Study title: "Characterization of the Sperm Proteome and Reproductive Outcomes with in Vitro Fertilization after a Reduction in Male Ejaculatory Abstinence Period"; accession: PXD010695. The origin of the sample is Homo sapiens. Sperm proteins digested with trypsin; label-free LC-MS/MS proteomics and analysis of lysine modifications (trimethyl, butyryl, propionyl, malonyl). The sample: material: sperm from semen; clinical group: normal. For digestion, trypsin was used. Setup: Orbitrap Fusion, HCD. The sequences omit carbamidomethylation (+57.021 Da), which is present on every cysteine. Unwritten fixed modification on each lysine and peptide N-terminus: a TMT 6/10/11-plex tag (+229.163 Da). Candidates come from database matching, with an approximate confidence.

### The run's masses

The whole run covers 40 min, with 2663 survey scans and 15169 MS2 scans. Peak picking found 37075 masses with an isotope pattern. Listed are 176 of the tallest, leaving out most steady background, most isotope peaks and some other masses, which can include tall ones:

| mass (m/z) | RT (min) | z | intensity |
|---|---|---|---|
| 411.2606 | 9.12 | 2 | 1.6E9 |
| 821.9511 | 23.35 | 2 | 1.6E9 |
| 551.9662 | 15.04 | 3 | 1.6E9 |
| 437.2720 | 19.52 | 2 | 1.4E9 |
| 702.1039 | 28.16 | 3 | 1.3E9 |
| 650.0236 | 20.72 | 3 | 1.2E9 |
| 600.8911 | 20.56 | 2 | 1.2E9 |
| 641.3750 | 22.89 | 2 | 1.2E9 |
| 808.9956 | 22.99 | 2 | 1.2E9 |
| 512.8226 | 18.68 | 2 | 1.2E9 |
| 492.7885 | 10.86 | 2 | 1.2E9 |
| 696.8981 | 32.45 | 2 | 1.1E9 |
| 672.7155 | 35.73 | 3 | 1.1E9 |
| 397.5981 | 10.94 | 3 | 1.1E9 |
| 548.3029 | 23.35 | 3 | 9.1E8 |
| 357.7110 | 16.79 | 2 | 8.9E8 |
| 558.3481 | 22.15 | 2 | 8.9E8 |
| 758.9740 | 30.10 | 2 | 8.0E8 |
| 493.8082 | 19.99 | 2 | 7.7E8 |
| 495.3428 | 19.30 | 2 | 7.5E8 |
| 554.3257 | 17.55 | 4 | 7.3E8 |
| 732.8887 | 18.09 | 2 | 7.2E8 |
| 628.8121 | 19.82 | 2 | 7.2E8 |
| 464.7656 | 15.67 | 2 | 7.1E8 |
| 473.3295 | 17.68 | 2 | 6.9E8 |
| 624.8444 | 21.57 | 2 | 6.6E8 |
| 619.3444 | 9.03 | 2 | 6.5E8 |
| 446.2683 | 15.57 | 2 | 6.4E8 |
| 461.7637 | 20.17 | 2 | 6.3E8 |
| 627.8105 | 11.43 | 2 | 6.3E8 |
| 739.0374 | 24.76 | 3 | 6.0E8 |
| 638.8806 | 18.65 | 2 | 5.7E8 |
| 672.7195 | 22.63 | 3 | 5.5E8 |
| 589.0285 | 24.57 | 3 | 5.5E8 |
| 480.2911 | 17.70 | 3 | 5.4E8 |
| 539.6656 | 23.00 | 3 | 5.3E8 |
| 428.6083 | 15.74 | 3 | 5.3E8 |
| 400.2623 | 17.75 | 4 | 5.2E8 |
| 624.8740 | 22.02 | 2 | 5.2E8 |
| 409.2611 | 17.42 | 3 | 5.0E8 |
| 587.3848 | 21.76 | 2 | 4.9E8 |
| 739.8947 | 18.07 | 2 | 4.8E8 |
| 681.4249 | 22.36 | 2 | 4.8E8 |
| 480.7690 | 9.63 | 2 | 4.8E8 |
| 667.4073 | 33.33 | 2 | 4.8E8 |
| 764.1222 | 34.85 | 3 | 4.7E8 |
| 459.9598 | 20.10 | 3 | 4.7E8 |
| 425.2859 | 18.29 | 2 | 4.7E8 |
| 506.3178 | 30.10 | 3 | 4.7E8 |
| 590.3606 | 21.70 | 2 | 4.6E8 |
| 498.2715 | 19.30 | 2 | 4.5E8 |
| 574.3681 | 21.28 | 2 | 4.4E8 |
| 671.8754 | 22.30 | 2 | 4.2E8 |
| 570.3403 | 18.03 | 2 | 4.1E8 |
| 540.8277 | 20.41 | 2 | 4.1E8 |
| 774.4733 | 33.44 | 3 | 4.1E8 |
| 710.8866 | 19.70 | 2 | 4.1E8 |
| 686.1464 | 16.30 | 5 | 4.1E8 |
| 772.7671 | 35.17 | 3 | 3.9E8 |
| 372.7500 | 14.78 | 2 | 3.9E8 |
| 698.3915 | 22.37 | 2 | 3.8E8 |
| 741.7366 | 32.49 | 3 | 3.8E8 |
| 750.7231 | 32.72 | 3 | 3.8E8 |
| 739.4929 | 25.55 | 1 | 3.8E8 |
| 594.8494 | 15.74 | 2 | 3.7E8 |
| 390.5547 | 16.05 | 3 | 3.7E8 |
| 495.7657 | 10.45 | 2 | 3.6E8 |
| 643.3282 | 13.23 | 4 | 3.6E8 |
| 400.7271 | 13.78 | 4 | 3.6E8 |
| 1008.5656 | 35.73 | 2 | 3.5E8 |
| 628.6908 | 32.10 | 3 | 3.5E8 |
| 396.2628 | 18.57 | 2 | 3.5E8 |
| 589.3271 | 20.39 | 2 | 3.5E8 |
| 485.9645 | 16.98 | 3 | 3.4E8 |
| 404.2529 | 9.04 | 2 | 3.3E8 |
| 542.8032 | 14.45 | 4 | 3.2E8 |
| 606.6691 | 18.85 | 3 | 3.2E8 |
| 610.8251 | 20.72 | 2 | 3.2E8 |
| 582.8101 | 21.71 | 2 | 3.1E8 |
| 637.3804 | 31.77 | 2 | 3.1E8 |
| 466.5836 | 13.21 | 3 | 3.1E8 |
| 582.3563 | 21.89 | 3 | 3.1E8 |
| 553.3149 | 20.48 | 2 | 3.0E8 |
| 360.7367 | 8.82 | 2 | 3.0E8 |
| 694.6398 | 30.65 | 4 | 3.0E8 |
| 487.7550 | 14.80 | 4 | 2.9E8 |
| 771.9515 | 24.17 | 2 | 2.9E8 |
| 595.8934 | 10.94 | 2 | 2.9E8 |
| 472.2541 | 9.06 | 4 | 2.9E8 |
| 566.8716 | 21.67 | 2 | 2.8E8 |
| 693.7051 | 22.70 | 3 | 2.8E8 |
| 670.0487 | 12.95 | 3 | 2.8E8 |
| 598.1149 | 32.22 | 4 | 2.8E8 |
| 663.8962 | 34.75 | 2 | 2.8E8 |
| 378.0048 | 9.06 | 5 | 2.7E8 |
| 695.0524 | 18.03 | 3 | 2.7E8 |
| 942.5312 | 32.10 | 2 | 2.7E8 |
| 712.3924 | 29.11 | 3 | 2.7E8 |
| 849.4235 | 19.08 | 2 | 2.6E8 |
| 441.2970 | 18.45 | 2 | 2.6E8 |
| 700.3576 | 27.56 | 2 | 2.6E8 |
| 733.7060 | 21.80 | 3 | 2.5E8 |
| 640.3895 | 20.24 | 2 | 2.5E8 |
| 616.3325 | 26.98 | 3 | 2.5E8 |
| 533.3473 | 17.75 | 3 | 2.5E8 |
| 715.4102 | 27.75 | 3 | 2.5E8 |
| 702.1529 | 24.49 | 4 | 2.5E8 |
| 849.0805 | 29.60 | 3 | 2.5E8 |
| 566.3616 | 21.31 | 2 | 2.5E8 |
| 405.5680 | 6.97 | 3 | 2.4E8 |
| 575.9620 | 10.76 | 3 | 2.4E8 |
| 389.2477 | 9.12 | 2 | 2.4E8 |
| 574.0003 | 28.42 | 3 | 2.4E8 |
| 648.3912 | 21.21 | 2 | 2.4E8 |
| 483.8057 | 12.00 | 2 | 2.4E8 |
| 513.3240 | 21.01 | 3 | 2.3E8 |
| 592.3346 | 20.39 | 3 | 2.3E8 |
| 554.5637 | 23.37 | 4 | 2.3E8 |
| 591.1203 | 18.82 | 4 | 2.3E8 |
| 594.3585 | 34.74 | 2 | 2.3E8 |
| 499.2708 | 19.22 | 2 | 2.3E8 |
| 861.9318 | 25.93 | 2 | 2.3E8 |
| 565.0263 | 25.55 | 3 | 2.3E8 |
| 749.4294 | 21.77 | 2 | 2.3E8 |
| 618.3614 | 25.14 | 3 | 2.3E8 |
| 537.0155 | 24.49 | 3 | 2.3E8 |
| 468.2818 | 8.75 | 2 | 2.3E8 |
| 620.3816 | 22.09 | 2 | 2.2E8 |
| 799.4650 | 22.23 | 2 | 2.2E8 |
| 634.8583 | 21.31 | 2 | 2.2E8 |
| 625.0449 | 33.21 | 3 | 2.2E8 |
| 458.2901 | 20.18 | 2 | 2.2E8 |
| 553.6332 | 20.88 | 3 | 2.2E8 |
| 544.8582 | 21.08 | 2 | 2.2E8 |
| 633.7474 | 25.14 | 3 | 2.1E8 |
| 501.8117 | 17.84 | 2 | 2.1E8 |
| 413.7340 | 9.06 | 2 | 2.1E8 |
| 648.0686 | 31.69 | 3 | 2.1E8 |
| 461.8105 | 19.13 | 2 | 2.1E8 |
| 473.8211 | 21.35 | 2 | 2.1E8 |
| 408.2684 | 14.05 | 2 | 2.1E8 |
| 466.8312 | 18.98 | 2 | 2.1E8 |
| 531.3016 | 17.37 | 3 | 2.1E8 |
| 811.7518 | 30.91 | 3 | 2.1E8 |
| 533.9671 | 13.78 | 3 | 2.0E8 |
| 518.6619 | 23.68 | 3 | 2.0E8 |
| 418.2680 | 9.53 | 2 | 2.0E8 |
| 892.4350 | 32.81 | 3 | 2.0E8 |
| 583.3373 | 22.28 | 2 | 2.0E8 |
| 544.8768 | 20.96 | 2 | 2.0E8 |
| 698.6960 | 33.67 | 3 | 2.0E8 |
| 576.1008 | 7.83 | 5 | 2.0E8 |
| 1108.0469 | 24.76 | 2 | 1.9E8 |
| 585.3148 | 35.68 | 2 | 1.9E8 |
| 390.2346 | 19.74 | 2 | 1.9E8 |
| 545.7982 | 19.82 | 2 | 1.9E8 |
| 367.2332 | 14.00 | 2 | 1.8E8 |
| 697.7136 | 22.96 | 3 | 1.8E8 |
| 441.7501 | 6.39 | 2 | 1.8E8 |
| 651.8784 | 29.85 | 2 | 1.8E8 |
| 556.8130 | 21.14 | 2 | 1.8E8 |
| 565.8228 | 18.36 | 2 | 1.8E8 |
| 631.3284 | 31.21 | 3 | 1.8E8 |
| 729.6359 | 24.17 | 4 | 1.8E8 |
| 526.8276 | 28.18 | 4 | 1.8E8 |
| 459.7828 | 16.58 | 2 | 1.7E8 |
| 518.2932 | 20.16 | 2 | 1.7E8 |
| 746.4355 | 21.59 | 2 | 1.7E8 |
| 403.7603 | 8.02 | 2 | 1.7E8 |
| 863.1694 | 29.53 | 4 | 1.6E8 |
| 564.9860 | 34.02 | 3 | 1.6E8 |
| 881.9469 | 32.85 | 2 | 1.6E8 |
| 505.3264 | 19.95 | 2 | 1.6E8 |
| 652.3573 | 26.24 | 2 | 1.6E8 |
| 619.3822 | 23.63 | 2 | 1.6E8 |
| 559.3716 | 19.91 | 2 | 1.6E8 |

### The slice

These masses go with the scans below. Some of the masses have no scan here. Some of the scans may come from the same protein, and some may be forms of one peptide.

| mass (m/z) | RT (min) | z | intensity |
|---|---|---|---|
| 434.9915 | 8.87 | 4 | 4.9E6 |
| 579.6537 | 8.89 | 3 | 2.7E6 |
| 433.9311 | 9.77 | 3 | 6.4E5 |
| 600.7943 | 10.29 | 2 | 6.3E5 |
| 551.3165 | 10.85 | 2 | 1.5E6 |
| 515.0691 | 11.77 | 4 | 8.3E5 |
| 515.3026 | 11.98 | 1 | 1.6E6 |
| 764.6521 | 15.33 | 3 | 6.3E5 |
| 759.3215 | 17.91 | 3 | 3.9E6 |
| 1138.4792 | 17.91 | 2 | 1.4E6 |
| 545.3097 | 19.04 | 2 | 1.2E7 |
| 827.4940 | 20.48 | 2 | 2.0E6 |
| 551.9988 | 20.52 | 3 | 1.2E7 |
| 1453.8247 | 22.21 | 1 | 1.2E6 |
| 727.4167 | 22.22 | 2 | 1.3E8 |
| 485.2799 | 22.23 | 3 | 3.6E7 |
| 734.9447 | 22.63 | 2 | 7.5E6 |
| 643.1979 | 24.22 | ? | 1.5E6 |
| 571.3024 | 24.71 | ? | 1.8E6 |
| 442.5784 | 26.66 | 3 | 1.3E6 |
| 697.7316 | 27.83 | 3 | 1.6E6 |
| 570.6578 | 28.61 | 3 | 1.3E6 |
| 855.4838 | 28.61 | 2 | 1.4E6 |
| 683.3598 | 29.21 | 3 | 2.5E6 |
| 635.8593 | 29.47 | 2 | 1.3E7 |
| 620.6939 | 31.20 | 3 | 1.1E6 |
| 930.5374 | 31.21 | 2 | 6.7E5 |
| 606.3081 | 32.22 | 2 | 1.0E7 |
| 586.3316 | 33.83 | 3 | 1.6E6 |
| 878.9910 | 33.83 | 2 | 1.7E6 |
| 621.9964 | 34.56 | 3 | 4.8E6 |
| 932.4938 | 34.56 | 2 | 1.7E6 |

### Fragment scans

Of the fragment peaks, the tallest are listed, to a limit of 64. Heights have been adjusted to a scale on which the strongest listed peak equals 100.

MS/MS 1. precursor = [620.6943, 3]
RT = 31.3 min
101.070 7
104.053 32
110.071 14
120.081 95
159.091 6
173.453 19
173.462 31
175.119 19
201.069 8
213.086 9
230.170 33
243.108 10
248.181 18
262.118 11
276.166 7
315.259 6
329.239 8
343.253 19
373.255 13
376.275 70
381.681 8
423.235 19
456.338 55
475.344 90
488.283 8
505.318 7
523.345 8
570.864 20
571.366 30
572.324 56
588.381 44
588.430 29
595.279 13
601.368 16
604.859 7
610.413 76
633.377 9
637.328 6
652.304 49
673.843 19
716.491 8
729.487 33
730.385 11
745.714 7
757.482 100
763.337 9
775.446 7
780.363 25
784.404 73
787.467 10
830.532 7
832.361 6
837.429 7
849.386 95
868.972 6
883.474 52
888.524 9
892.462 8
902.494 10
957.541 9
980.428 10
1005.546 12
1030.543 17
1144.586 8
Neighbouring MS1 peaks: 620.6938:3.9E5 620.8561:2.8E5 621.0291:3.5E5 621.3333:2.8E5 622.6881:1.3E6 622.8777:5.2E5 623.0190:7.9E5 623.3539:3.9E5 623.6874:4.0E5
Fragment matches:
376.28,y1 +K
475.34,y2 +V
588.43,y3 +I
716.49,y4 +Q
830.53,y5 +N
572.32,b3 +NLD
784.40,b5 +PD
883.47,b6 +V
1030.54,b7 +F
1144.59,b8 +N
101.07,imm Q
120.08,imm F
230.17,whole tag
Best match: NLDPDVFNQIVK
Confidence in the match: 0.98

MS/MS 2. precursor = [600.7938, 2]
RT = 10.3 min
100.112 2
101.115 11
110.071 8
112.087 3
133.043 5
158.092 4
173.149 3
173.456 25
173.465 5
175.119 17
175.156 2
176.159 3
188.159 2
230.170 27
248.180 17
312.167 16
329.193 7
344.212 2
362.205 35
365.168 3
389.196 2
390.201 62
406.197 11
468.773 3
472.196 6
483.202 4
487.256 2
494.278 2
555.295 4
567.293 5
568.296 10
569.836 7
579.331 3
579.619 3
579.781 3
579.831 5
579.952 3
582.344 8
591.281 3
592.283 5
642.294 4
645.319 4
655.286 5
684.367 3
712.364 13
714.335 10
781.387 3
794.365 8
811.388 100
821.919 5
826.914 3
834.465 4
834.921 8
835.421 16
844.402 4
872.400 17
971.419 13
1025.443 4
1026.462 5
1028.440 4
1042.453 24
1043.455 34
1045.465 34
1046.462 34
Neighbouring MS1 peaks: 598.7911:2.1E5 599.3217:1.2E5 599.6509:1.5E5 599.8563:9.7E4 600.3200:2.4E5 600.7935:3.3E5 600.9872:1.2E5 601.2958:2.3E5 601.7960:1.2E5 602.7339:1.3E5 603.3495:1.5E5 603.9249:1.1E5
Fragment matches:
175.12,y1 +R
329.19,y3 +PG
714.34,y6 +PQC
811.39,y7 +P
406.20,y7++
390.20,b1 +C
487.26,b2 +P
712.36,b4 +PQ
872.40,b5 +C
1026.46,b7 +PG
158.09,y1-NH3
312.17,y3-NH3
472.20,y4-NH3
794.37,y7-NH3
362.21,a1
684.37,a4
844.40,a5
592.28,parent-NH3++
483.20,internal-PPQC
112.09,imm R-NH3
133.04,imm C(cam)
230.17,whole tag
Best match: CPPQCPGR
Confidence in the match: 0.98

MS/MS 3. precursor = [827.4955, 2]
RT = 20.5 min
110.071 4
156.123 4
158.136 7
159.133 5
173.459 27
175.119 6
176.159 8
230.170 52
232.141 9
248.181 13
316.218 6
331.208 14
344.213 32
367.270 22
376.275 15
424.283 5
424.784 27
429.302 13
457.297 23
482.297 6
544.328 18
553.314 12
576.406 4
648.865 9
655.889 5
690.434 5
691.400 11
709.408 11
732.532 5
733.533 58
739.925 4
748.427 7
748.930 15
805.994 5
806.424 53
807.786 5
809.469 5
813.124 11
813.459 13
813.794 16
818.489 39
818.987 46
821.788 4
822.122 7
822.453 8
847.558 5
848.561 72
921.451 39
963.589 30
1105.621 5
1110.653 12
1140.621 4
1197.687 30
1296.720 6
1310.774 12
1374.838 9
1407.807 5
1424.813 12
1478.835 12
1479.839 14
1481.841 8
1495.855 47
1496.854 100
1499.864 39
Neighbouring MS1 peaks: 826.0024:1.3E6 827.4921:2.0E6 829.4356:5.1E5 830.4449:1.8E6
Fragment matches:
376.28,y1 +K
733.53,y2 +K
848.56,y3 +D
963.59,y4 +N[Deamidated]
482.30,y4++
1110.65,y5 +F
1197.69,y6 +S
1310.77,y7 +I
655.89,y7++
344.21,b1 +N
457.30,b2 +I
544.33,b3 +S
691.40,b4 +F
806.42,b5 +N[Deamidated]
921.45,b6 +D
316.22,a1
429.30,a2
818.49,parent-H2O++
818.99,parent-NH3++
230.17,whole tag
Best match: NISFN[Deamidated]DKK
Confidence in the match: 0.99

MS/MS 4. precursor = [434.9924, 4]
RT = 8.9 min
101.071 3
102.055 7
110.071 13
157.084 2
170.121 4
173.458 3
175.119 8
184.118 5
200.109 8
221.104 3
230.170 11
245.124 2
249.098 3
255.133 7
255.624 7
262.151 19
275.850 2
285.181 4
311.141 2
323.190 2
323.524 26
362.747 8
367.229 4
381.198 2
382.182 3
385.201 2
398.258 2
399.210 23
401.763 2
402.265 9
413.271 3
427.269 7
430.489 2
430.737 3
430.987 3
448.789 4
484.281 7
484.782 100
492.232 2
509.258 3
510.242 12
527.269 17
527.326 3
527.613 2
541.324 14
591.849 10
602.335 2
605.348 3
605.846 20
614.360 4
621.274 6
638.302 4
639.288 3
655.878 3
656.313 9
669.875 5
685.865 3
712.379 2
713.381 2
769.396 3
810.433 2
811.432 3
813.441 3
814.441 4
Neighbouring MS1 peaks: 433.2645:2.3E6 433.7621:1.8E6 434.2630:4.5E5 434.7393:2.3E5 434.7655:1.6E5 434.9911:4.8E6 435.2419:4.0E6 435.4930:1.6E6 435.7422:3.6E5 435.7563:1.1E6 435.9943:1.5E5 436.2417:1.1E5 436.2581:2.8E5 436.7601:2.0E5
Fragment matches:
175.12,y1 +R
262.15,y2 +S
399.21,y3 +H
200.11,y3++
527.27,y4 +Q
656.31,y5 +E
769.40,y6 +L
385.20,y6++
685.87,y9++ +KED
367.23,b1 +H
184.12,b1++
362.75,b2++ +K
427.27,b3++ +E
285.18,b3+++
484.78,b4++ +D
323.52,b4+++
541.32,b5++ +L
605.85,b6++ +E
669.88,b7++ +Q
245.12,y2-NH3
381.20,y3-H2O
382.18,y3-NH3
509.26,y4-H2O
510.24,y4-NH3
255.13,y4-H2O++
255.62,y4-NH3++
638.30,y5-H2O
639.29,y5-NH3
430.49,parent-H2O++++
430.74,parent-NH3++++
602.34,internal-KED
101.07,imm Q
102.06,imm E
110.07,imm H
230.17,whole tag
430.99,parent-NH3++++ M+1
Best match: HKEDLEQHSR
Confidence in the match: 0.99

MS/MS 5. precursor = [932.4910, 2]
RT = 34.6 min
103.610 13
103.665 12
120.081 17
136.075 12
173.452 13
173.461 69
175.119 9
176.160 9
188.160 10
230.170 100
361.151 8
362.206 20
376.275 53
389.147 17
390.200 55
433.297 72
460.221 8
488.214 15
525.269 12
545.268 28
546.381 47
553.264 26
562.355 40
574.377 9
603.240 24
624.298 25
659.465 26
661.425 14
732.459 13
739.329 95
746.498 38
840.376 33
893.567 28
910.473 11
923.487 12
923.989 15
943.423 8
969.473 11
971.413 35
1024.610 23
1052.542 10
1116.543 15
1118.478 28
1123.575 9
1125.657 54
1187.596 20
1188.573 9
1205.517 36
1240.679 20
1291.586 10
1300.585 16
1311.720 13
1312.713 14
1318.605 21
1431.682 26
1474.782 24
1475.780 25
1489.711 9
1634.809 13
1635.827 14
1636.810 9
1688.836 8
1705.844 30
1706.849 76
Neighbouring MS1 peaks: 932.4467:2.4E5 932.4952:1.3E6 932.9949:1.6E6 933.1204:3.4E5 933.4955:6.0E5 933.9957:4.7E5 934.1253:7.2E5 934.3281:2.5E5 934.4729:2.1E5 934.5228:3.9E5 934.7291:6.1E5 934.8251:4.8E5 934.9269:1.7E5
Fragment matches:
376.28,y1 +K
433.30,y2 +G
546.38,y3 +L
659.47,y4 +L
746.50,y5 +S
893.57,y6 +F
1024.61,y7 +M
1125.66,y8 +T
1240.68,y9 +D
1311.72,y10 +A
1474.78,y11 +Y
390.20,b1 +C
553.26,b2 +Y
624.30,b3 +A
739.33,b4 +D
840.38,b5 +T
971.41,b6 +M
1118.48,b7 +F
1205.52,b8 +S
1318.61,b9 +L
1431.68,b10 +L
1300.59,b9-H2O
362.21,a1
525.27,a2
943.42,a6
923.49,parent-H2O++
120.08,imm F
136.08,imm Y
230.17,whole tag
923.99,parent-H2O++ M+1
1312.71,y10 M+1
1475.78,y11 M+1
Best match: CYADTMFSLLGK
Confidence in the match: 0.99

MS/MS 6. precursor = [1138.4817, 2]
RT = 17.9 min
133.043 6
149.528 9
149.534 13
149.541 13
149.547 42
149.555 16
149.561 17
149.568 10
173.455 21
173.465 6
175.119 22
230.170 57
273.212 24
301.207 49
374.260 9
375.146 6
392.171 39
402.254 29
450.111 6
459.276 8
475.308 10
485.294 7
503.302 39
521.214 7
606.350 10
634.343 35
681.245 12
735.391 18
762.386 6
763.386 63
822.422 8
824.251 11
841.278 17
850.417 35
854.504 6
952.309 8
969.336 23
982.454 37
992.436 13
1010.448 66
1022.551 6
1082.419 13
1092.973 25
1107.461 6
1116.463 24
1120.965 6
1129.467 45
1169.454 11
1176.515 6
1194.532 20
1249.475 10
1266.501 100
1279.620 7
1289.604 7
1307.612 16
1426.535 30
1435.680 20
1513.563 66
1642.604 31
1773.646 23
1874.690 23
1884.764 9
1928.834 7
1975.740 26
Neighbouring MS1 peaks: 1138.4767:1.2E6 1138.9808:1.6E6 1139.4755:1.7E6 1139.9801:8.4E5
Fragment matches:
175.12,y1 +R
392.17,y3 +GC
521.21,y4 +E
681.25,y5 +C
841.28,y6 +C
969.34,y7 +Q
1082.42,y8 +L
1169.45,y9 +S
1266.50,y10 +P
1426.54,y11 +C
1513.56,y12 +S
1642.60,y13 +E
1773.65,y14 +M
1874.69,y15 +T
1975.74,y16 +T
301.21,b1 +A
402.25,b2 +T
503.30,b3 +T
634.34,b4 +M
763.39,b5 +E
850.42,b6 +S
1010.45,b7 +C
1194.53,b9 +PS
1307.61,b10 +L
1435.68,b11 +Q
1884.76,b14 +CCE
375.15,y3-NH3
824.25,y6-NH3
952.31,y7-NH3
1249.48,y10-NH3
485.29,b3-H2O
992.44,b7-H2O
1176.52,b9-H2O
1289.60,b10-H2O
273.21,a1
374.26,a2
475.31,a3
606.35,a4
735.39,a5
822.42,a6
982.45,a7
1279.62,a10
1129.47,parent-H2O++
450.11,internal-CCE
133.04,imm C(cam)
230.17,whole tag
Best match: ATTMESCPSLQCCEGCR
Confidence in the match: 0.99

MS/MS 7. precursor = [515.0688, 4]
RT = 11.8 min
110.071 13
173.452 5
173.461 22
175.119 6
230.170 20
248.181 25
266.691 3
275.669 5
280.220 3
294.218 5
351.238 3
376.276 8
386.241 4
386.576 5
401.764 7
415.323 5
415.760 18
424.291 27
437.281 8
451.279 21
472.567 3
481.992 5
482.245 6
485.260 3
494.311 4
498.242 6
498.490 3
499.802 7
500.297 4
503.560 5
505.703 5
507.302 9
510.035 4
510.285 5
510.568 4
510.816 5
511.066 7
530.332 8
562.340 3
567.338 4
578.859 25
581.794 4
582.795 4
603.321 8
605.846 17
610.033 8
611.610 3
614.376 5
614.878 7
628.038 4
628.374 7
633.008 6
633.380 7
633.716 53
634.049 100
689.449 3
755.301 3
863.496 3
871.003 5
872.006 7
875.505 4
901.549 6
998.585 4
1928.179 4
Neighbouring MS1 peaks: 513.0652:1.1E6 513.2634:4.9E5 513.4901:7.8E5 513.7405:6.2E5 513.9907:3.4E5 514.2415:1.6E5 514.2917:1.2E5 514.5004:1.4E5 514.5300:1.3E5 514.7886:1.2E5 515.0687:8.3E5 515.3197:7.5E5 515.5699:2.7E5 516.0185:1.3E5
Fragment matches:
376.28,y1 +K
424.29,y3++ +NK
530.33,y5++ +PD
578.86,y6++ +P
386.24,y6+++
614.38,y7++ +A
294.22,b1++ +K
351.24,b2++ +N
415.76,b3++ +E
901.55,b4 +A
451.28,b4++
499.80,b5++ +P
605.85,b7++ +PD
510.57,parent-H2O++++
510.82,parent-NH3++++
230.17,whole tag
386.58,y6+++ M+1
511.07,parent-NH3++++ M+1
614.88,y7++ M+1
Best match: KNEAPPDNKK
Confidence in the match: 0.99

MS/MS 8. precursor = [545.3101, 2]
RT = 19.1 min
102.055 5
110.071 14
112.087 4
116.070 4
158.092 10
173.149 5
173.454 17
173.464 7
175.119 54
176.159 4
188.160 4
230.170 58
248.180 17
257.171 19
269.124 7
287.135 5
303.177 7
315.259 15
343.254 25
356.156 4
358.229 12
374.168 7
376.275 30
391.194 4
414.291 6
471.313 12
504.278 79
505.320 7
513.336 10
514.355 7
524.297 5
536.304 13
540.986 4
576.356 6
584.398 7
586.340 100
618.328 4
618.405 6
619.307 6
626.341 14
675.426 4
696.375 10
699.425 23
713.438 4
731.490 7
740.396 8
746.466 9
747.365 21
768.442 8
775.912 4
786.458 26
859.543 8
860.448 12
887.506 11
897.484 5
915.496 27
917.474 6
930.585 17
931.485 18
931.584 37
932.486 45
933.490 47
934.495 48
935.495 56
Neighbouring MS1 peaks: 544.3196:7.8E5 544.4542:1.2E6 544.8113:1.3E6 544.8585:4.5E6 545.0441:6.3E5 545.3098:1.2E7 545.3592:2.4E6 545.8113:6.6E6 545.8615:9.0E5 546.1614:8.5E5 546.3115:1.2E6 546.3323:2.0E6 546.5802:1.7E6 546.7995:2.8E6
Fragment matches:
175.12,y1 +R
391.19,y3 +SE
504.28,y4 +L
619.31,y5 +D
747.37,y6 +Q
343.25,b1 +L
471.31,b2 +Q
586.34,b3 +D
699.43,b4 +L
786.46,b5 +S
915.50,b6 +E
158.09,y1-NH3
287.14,y2-NH3
374.17,y3-NH3
768.44,b5-H2O
897.48,b6-H2O
315.26,a1
887.51,a6
536.30,parent-H2O++
102.06,imm E
112.09,imm R-NH3
230.17,whole tag
Best match: LQDLSER
Confidence in the match: 0.90

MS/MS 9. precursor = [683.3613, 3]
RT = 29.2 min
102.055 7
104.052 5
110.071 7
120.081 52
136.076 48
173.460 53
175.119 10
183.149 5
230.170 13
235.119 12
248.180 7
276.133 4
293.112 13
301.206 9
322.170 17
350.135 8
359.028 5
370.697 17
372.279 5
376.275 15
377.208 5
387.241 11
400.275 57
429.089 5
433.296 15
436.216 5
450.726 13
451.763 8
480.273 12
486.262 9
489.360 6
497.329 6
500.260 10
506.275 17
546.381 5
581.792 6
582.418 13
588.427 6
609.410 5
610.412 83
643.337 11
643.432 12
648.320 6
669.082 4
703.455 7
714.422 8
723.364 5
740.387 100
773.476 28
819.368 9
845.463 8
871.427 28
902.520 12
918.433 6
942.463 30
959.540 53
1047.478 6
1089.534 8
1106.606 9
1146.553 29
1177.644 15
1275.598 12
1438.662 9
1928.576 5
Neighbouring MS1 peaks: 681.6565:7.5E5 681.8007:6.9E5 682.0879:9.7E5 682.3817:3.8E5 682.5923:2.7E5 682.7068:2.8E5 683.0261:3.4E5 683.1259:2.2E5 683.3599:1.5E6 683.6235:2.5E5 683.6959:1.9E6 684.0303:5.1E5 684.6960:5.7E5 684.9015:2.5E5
Fragment matches:
175.12,y1 +R
506.28,y4 +SIM
643.34,y5 +H
322.17,y5++
740.39,y6 +P
370.70,y6++
871.43,y7 +M
436.22,y7++
942.46,y8 +A
1089.53,y9 +F
1146.55,y10 +G
1275.60,y11 +E
1438.66,y12 +Y
301.21,b1 +A
400.28,b2 +V
497.33,b3 +P
610.41,b4 +I
773.48,b5 +Y
902.52,b6 +E
959.54,b7 +G
1106.61,b8 +F
1177.64,b9 +A
723.36,y6-NH3
372.28,a2
582.42,a4
235.12,internal-PH
276.13,internal-GFA
293.11,internal-YE
350.14,internal-YEG
102.06,imm E
104.05,imm M
110.07,imm H
120.08,imm F
136.08,imm Y
230.17,whole tag
Best match: AVPIYEGFAMPHSIMR
Confidence in the match: 0.99

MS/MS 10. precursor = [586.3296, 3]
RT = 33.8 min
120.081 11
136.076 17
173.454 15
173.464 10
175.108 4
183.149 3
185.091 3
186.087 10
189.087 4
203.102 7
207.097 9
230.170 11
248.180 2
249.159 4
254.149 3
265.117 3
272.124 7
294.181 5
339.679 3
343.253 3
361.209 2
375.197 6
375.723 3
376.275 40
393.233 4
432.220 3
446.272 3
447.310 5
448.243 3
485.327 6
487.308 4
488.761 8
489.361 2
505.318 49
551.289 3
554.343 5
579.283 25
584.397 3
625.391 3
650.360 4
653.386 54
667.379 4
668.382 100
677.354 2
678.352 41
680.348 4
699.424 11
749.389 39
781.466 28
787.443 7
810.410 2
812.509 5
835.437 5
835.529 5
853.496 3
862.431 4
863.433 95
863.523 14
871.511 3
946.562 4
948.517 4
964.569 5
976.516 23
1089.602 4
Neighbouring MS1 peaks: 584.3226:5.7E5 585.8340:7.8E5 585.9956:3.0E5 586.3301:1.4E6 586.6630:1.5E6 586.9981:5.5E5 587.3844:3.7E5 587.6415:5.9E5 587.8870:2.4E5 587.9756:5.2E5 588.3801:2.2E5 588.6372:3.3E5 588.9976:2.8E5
Fragment matches:
376.28,y1 +K
505.32,y2 +E
668.38,y3 +Y
781.47,y4 +L
361.21,b1 +M
448.24,b2 +S
579.28,b3 +M
678.35,b4 +V
749.39,b5 +A
863.43,b6 +N
976.52,b7 +L
1089.60,b8 +L
487.31,y2-H2O
551.29,a3
650.36,a4
835.44,a6
948.52,a7
186.09,internal-AN
136.08,imm Y
230.17,whole tag
Best match: MSMVANLLYEK
Confidence in the match: 0.99

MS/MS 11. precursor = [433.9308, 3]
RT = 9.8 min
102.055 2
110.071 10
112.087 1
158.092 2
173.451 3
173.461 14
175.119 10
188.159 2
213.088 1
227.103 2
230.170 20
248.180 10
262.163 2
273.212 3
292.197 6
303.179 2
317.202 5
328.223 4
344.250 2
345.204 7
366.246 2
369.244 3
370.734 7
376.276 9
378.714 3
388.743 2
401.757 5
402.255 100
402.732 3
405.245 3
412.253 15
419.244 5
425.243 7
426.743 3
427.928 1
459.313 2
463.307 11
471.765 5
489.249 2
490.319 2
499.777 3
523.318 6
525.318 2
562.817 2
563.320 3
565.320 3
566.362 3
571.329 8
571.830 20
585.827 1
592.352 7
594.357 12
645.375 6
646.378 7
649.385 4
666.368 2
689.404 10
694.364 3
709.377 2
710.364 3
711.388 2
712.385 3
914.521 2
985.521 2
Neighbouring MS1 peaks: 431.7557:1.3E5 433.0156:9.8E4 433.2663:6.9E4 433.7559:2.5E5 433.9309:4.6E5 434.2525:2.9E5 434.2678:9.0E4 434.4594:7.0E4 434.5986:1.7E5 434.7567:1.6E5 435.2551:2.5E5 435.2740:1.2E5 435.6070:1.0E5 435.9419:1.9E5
Fragment matches:
376.28,y1 +K
463.31,y2 +S
592.35,y3 +E
689.40,y4 +P
345.20,y4++
914.52,y7 +PGA
419.24,b6++
523.32,b3-NH3
262.16,b3-NH3++
594.36,b4-NH3
427.93,parent-H2O+++
102.06,imm E
112.09,imm R-NH3
230.17,whole tag
Best match: RPGAPESK
Confidence in the match: 0.99

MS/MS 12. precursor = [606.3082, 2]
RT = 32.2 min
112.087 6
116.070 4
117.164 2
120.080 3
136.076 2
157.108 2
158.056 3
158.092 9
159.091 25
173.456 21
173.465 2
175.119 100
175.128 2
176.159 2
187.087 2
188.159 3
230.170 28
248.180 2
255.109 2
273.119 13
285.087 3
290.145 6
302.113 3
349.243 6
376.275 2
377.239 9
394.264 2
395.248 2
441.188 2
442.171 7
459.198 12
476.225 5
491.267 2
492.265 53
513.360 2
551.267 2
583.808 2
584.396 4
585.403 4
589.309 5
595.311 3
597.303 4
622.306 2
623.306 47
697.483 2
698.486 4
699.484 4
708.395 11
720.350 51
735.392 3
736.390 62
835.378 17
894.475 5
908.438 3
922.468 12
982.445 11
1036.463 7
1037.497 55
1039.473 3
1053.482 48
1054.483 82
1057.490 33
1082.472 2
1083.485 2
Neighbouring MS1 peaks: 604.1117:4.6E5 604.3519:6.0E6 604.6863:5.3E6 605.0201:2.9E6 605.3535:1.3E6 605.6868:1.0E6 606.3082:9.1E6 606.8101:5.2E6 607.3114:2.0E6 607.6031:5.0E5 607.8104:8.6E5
Fragment matches:
175.12,y1 +R
290.15,y2 +D
476.23,y3 +W
589.31,y4 +I
720.35,y5 +M
835.38,y6 +D
377.24,b1 +F
492.27,b2 +D
623.31,b3 +M
736.39,b4 +I
922.47,b5 +W
1037.50,b6 +D
157.11,y1-H2O
158.09,y1-NH3
273.12,y2-NH3
459.20,y3-NH3
349.24,a1
595.31,a3
708.40,a4
894.48,a5
597.30,parent-H2O++
302.11,internal-WD
112.09,imm R-NH3
120.08,imm F
159.09,imm W
230.17,whole tag
Best match: FDMIWDR
Confidence in the match: 0.99

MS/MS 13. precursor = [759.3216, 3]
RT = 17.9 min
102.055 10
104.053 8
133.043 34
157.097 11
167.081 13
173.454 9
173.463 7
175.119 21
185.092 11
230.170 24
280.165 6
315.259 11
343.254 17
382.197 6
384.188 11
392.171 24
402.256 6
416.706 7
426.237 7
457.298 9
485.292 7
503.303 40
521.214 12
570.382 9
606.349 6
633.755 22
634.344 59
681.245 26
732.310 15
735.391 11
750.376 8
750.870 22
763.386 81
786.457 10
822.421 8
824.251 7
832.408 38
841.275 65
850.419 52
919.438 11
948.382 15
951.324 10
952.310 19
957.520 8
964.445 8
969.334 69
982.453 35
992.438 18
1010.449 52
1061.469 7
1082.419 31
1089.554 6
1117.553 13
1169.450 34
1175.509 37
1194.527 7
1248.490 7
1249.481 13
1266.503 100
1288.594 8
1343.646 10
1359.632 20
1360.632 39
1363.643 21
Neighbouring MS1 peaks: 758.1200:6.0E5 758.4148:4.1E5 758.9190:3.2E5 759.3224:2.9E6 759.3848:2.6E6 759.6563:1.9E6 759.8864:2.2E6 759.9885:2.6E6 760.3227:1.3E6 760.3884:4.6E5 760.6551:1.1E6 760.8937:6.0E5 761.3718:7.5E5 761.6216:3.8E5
Same neutral mass as scan 6, at another charge and at about the same time. Recurring here: scan 6's y3, y4, y5, y6, y7, y8, y9 and y10.
Fragment matches:
175.12,y1 +R
392.17,y3 +GC
521.21,y4 +E
681.25,y5 +C
841.28,y6 +C
969.33,y7 +Q
1082.42,y8 +L
1169.45,y9 +S
1266.50,y10 +P
633.76,y10++
402.26,b2 +AT
503.30,b3 +T
634.34,b4 +M
763.39,b5 +E
850.42,b6 +S
1010.45,b7 +C
1194.53,b9 +PS
824.25,y6-NH3
951.32,y7-H2O
952.31,y7-NH3
1248.49,y10-H2O
1249.48,y10-NH3
485.29,b3-H2O
832.41,b6-H2O
992.44,b7-H2O
606.35,a4
735.39,a5
822.42,a6
982.45,a7
157.10,internal-PS-CO
167.08,internal-PS-H2O
185.09,internal-PS
426.24,internal-PSLQ
102.06,imm E
104.05,imm M
133.04,imm C(cam)
230.17,whole tag
Best match: ATTMESCPSLQCCEGCR
Confidence in the match: 0.99
Probably mixed in: INISEGNCPER, charge 2, m/z 759.39; its peaks: b2 457.30, b3 570.38, y6 732.31, b5 786.46, y8 948.38, b7 957.52, y9 1061.47, b8 1117.55, y10 1175.51, b10 1343.65

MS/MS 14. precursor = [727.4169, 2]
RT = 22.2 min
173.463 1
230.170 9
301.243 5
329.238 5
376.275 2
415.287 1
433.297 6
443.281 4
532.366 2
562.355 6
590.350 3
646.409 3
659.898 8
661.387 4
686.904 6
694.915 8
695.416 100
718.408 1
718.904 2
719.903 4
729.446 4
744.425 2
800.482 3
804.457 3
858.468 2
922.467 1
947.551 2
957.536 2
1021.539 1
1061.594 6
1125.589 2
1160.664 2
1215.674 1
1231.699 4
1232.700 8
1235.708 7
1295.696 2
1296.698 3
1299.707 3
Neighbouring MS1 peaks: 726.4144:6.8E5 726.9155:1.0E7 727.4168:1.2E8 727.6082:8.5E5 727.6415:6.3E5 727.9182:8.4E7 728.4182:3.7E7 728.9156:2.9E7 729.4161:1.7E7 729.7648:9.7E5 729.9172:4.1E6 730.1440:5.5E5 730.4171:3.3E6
Fragment matches:
376.28,y1 +K
433.30,y2 +G
532.37,y3 +V
646.41,y4 +N
1125.59,y8
329.24,b1 +V
443.28,b2 +N
590.35,b3 +F
661.39,b4 +A
922.47,b6 +M[Oxidation]N
1021.54,b7 +V
729.45,y5-CH4SO
800.48,y6-CH4SO
947.55,y7-CH4SO
1061.59,y8-CH4SO
744.43,b5-CH4SO
858.47,b6-CH4SO
957.54,b7-CH4SO
301.24,a1
415.29,a2
562.36,a3
695.42,parent-CH4SO++
718.41,parent-H2O++
718.90,parent-NH3++
230.17,whole tag
Best match: VNFAM[Oxidation]NVGK
Confidence in the match: 0.99

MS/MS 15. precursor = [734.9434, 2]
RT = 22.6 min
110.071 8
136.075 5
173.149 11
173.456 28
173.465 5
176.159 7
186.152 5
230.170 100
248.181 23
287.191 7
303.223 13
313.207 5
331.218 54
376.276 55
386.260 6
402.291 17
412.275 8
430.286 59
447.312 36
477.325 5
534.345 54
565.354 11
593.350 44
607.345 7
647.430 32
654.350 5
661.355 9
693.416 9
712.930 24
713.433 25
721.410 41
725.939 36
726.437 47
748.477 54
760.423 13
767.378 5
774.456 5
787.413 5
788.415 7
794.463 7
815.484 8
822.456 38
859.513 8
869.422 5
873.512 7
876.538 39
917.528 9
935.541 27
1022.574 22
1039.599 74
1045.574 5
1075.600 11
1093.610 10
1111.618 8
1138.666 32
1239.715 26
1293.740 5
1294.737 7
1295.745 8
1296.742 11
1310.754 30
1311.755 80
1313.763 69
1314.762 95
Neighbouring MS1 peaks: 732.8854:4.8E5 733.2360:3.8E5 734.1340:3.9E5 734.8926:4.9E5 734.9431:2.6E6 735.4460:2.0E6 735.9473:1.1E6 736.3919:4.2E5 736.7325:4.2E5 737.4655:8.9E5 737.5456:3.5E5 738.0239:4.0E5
Fragment matches:
376.28,y1 +K
447.31,y2 +A
534.35,y3 +S
647.43,y4 +L
748.48,y5 +T
876.54,y6 +Q
1039.60,y7 +Y
1138.67,y8 +V
331.22,b1 +T
430.29,b2 +V
593.35,b3 +Y
721.41,b4 +Q
822.46,b5 +T
935.54,b6 +L
1022.57,b7 +S
1093.61,b8 +A
859.51,y6-NH3
412.28,b2-H2O
917.53,b6-H2O
1075.60,b8-H2O
303.22,a1
402.29,a2
565.35,a3
693.42,a4
794.46,a5
725.94,parent-H2O++
136.08,imm Y
230.17,whole tag
726.44,parent-H2O++ M+1
Best match: TVYQTLSAK
Confidence in the match: 0.99

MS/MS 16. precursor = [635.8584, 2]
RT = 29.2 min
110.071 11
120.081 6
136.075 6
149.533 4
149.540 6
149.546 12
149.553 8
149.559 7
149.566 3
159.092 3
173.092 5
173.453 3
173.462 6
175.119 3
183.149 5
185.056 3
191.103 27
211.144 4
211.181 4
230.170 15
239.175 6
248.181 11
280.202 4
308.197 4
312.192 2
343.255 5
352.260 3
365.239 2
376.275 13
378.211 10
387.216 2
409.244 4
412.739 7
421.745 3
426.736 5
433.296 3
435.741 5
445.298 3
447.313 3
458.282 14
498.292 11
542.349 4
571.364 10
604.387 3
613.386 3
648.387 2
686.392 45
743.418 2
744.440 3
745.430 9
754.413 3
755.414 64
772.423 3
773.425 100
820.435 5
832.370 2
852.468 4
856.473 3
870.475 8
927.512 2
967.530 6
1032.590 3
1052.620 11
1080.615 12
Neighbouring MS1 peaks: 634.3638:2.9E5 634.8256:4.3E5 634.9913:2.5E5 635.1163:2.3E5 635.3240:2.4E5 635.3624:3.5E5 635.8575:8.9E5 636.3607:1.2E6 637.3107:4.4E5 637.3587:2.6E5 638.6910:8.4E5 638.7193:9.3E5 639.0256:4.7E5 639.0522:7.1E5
Fragment matches:
191.10,y2 +TA
498.29,y5 +PPI
343.26,b1 +L
458.28,b2 +D
571.36,b3 +I
686.39,b4 +D
773.43,b5 +S
870.48,b6 +P
967.53,b7 +P
1080.62,b8 +I
173.09,y2-H2O
755.41,b5-H2O
852.47,b6-H2O
745.43,a5
1052.62,a8
183.15,internal-PI-CO
211.14,internal-PI
308.20,internal-PPI
312.19,internal-PIT
409.24,internal-PPIT
230.17,whole tag
Best match: LDIDSPPITA
Confidence in the match: 0.99

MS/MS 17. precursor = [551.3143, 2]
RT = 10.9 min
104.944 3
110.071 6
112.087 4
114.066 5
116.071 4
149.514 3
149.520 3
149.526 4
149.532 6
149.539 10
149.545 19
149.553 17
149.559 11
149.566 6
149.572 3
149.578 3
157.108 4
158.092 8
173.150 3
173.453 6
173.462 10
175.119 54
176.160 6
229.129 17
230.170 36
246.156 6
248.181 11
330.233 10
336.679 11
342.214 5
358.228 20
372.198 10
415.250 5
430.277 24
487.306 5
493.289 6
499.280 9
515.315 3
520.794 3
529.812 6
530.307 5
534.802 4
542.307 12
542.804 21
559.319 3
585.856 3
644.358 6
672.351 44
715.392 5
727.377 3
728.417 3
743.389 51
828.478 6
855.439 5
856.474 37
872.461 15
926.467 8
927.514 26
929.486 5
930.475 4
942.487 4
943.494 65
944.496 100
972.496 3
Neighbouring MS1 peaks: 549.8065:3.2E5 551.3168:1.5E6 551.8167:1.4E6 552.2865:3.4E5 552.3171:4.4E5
Fragment matches:
175.12,y1 +R
246.16,y2 +A
430.28,y4 +AL
559.32,y5 +E
358.23,b1 +Q
415.25,b2 +G
672.35,b4 +QE
743.39,b5 +A
856.47,b6 +L
927.51,b7 +A
157.11,y1-H2O
158.09,y1-NH3
229.13,y2-NH3
342.21,y3-NH3
727.38,y7-NH3
330.23,a1
515.32,a3
644.36,a4
715.39,a5
828.48,a6
542.31,parent-H2O++
542.80,parent-NH3++
112.09,imm R-NH3
230.17,whole tag
Best match: QGQEALAR
Confidence in the match: 0.99

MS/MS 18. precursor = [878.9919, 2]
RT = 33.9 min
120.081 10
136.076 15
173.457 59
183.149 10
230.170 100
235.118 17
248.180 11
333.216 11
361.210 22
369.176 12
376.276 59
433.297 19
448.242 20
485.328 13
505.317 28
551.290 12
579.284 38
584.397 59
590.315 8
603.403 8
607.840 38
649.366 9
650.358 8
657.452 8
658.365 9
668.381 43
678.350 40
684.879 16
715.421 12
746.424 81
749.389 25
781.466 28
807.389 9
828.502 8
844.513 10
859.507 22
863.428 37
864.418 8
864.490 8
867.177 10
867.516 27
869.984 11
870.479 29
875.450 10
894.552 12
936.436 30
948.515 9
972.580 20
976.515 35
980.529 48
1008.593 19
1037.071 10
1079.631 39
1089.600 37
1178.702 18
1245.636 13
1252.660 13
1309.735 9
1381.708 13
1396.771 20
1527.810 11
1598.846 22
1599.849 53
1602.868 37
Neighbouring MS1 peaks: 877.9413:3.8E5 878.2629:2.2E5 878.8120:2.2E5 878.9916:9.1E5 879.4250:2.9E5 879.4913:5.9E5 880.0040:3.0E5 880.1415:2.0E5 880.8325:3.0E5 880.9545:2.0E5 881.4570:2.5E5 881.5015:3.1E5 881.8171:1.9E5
Same neutral mass as scan 10, in a different charge state and at about the same time. Shared peaks include that scan's b5, b6, b7, b8, y1, y2, y3 and y4.
Fragment matches:
376.28,y1 +K
505.32,y2 +E
668.38,y3 +Y
781.47,y4 +L
894.55,y5 +L
1008.59,y6 +N
1079.63,y7 +A
1178.70,y8 +V
1309.74,y9 +M
1396.77,y10 +S
361.21,b1 +M
448.24,b2 +S
579.28,b3 +M
678.35,b4 +V
749.39,b5 +A
863.43,b6 +N
976.52,b7 +L
1089.60,b8 +L
1252.66,b9 +Y
1381.71,b10 +E
333.22,a1
551.29,a3
650.36,a4
948.52,a7
869.98,parent-H2O++
870.48,parent-NH3++
136.08,imm Y
230.17,whole tag
Best match: MSMVANLLYEK
Confidence in the match: 0.99

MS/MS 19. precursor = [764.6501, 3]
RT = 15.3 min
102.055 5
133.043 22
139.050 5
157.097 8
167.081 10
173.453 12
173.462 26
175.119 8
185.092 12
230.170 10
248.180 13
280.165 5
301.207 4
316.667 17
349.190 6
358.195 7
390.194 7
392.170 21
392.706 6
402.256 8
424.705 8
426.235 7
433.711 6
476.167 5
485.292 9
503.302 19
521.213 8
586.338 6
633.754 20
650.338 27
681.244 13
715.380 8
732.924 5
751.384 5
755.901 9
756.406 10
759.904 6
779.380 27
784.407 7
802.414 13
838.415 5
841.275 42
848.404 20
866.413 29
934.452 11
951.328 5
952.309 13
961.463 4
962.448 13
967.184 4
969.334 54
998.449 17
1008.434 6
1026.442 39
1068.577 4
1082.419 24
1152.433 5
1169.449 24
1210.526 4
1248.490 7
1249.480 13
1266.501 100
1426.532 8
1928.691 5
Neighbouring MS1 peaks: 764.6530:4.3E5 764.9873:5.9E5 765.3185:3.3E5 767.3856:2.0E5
Against scan 6, the neutral mass is about 15.98 Da heavier. Recurring here: that scan's y4, y5, y6, y7, y8, y9, y10 and y11. Shifted by that mass: scan 6's b5 to 779.38, b6 to 866.41, b7 to 1026.44, b9 to 1210.53.
Fragment matches:
175.12,y1 +R
392.17,y3 +GC
521.21,y4 +E
681.24,y5 +C
841.28,y6 +C
969.33,y7 +Q
1082.42,y8 +L
1169.45,y9 +S
1266.50,y10 +P
633.75,y10++
1426.53,y11 +C
301.21,b1 +A
402.26,b2 +T
503.30,b3 +T
650.34,b4 +M[Oxidation]
779.38,b5 +E
866.41,b6 +S
1026.44,b7 +C
1210.53,b9 +PS
951.33,y7-H2O
952.31,y7-NH3
476.17,y7-H2O++
1152.43,y9-NH3
1248.49,y10-H2O
1249.48,y10-NH3
485.29,b3-H2O
586.34,b4-CH4SO
715.38,b5-CH4SO
802.41,b6-CH4SO
848.40,b6-H2O
962.45,b7-CH4SO
1008.43,b7-H2O
751.38,a5
838.42,a6
998.45,a7
157.10,internal-PS-CO
167.08,internal-PS-H2O
185.09,internal-PS
426.24,internal-PSLQ
102.06,imm E
133.04,imm C(cam)
230.17,whole tag
Best match: ATTM[Oxidation]ESCPSLQCCEGCR
Confidence in the match: 0.99

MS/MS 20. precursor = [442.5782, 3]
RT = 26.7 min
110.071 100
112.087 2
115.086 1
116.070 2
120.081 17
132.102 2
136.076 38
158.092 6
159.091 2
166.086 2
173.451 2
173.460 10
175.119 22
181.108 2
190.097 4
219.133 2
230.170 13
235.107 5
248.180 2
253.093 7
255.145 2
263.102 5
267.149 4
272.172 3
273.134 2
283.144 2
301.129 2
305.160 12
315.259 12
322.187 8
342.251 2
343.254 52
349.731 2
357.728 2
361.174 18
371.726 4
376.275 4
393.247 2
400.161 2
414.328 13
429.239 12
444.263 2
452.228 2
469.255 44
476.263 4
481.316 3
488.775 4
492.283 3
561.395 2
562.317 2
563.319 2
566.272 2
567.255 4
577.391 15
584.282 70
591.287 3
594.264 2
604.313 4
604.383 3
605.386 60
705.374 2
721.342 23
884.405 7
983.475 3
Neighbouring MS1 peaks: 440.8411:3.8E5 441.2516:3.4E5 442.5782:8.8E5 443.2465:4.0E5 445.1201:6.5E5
Fragment matches:
175.12,y1 +R
322.19,y2 +F
469.26,y3 +F
584.28,y4 +D
721.34,y5 +H
361.17,y5++
884.41,y6 +Y
983.48,y7 +V
343.25,b1 +L
605.39,b3 +VY
371.73,b4++ +H
429.24,b5++ +D
158.09,y1-NH3
305.16,y2-NH3
452.23,y3-NH3
566.27,y4-H2O
567.26,y4-NH3
315.26,a1
414.33,a2
577.39,a3
235.11,internal-DF-CO
253.09,internal-HD
263.10,internal-DF
273.13,internal-YH-CO
301.13,internal-YH
400.16,internal-HDF
110.07,imm H
112.09,imm R-NH3
120.08,imm F
136.08,imm Y
230.17,whole tag
Best match: LVYHDFFR
Confidence in the match: 0.99

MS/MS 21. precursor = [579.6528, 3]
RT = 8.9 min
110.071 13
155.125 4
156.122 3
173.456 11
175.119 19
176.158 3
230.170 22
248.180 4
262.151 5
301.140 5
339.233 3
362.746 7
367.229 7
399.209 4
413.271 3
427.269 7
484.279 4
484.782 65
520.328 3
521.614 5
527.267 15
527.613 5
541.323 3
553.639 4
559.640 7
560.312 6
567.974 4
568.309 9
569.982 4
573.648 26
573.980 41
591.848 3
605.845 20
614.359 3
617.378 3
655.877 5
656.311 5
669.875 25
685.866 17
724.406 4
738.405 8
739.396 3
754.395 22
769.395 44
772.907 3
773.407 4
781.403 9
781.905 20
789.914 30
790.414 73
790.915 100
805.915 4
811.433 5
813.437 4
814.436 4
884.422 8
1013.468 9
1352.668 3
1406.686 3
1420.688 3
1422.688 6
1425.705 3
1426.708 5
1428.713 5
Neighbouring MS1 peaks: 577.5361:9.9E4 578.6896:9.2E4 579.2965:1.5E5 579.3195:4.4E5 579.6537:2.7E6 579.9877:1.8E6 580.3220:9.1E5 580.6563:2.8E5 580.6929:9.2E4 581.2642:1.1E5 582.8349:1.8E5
The same neutral mass as scan 4, at another charge and at about the same time. Shared peaks include that scan's b7++, y1, y2, y3, y4, y5, y6 and y9++.
Fragment matches:
175.12,y1 +R
262.15,y2 +S
399.21,y3 +H
527.27,y4 +Q
656.31,y5 +E
769.40,y6 +L
884.42,y7 +D
1013.47,y8 +E
685.87,y9++ +K
367.23,b1 +H
362.75,b2++ +K
427.27,b3++ +E
484.78,b4++ +D
541.32,b5++ +L
605.85,b6++ +E
669.88,b7++ +Q
738.41,b8++ +H
773.41,b9-NH3++
339.23,a1
573.65,parent-H2O+++
573.98,parent-NH3+++
110.07,imm H
230.17,whole tag
Best match: HKEDLEQHSR
Confidence in the match: 0.99

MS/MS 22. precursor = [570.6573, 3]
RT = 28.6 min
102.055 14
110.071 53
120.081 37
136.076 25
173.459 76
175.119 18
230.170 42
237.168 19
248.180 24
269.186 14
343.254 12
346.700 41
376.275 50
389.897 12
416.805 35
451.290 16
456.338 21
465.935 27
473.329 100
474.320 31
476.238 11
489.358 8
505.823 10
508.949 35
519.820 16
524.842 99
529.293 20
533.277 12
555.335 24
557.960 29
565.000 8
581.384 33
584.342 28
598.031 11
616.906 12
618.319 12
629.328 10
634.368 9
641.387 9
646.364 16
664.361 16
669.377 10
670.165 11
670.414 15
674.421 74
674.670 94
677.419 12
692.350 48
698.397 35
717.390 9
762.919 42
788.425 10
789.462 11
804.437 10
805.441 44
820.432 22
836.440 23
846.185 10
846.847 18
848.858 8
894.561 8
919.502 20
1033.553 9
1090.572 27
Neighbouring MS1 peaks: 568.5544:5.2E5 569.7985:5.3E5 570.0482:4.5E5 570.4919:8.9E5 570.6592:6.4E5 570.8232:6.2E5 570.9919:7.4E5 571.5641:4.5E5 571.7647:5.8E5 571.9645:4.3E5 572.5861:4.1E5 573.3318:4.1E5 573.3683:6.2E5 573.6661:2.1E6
Fragment matches:
376.28,y1 +K
473.33,y2 +P
237.17,y2++
677.42,y4 +GF
529.29,b3 +NQG
692.35,b4 +Y
805.44,b5 +I
1033.55,b7 +LD
1090.57,b8 +G
664.36,a4
120.08,imm F
136.08,imm Y
230.17,whole tag
Best match: NQGYILDGFPK
Confidence in the match: 0.99

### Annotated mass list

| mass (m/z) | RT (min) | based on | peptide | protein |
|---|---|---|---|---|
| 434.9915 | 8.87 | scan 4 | HKEDLEQHSR | TMEM191B |
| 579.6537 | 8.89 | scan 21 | HKEDLEQHSR | TMEM191B |
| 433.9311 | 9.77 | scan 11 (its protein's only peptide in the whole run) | RPGAPESK | CD74 (rests on one peptide) |
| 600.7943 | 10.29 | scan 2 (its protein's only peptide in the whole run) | CPPQCPGR | CCN3 (rests on one peptide) |
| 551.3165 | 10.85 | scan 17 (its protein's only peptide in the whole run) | QGQEALAR | TBCC (rests on one peptide) |
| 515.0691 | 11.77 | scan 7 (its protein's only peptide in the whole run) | KNEAPPDNKK | SLC44A4 (rests on one peptide) |
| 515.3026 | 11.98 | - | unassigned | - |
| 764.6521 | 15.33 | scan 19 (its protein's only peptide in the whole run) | ATTM[Oxidation]ESCPSLQCCEGCR | FAM24A (rests on one peptide) |
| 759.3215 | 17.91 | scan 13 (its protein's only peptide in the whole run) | ATTMESCPSLQCCEGCR | FAM24A (rests on one peptide) |
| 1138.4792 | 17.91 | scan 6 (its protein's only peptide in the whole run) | ATTMESCPSLQCCEGCR | FAM24A (rests on one peptide) |
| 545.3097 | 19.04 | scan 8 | LQDLSER | TMEM191B (or a close relative) |
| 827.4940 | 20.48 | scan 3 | NISFN[Deamidated]DKK | EZR (or a close relative) |
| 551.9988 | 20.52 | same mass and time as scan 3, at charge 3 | NISFN[Deamidated]DKK | EZR (or a close relative) |
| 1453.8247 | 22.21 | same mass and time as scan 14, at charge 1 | VNFAM[Oxidation]NVGK | PKM |
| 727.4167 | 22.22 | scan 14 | VNFAM[Oxidation]NVGK | PKM |
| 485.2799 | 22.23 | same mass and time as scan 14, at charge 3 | VNFAM[Oxidation]NVGK | PKM |
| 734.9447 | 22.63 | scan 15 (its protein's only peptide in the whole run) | TVYQTLSAK | OSBP2 (rests on one peptide) |
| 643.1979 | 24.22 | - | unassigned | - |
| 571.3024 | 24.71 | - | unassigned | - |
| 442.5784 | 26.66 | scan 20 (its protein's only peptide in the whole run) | LVYHDFFR | ELP5 (rests on one peptide) |
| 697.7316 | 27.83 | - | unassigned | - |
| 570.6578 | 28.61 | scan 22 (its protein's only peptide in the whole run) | NQGYILDGFPK | AK7 (rests on one peptide) |
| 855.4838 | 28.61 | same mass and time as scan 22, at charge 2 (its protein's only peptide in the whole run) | NQGYILDGFPK | AK7 (rests on one peptide) |
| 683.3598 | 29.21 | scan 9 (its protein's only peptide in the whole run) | AVPIYEGFAMPHSIMR | ACTR1A (or a close relative) (rests on one peptide) |
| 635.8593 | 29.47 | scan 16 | LDIDSPPITA | PKM |
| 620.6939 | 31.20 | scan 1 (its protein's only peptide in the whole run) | NLDPDVFNQIVK | RPAP3 (rests on one peptide) |
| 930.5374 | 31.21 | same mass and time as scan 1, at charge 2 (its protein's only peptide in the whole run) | NLDPDVFNQIVK | RPAP3 (rests on one peptide) |
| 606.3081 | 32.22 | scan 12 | FDMIWDR | TPMT |
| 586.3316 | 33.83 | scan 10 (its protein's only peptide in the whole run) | MSMVANLLYEK | PSMB3 (rests on one peptide) |
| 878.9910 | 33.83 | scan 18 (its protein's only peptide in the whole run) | MSMVANLLYEK | PSMB3 (rests on one peptide) |
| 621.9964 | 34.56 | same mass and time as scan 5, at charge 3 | CYADTMFSLLGK | TPMT |
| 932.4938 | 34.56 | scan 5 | CYADTMFSLLGK | TPMT |

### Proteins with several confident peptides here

- Scans 4, 8 and 21: 2 peptides of Transmembrane protein 191B (TMEM191B, P0C7N4). These scans cover residues 90-96 and 136-145 of its 346 residues. 1 of the peptides could also come from a close relative.
- Scans 5 and 12: 2 peptides of Thiopurine S-methyltransferase (TPMT, P51580). These scans cover residues 146-152 and 165-176 of its 245 residues.
- Scans 14 and 16: 2 peptides of Pyruvate kinase PKM (PKM, P14618). These scans cover residues 33-42 and 490-498 of its 531 residues.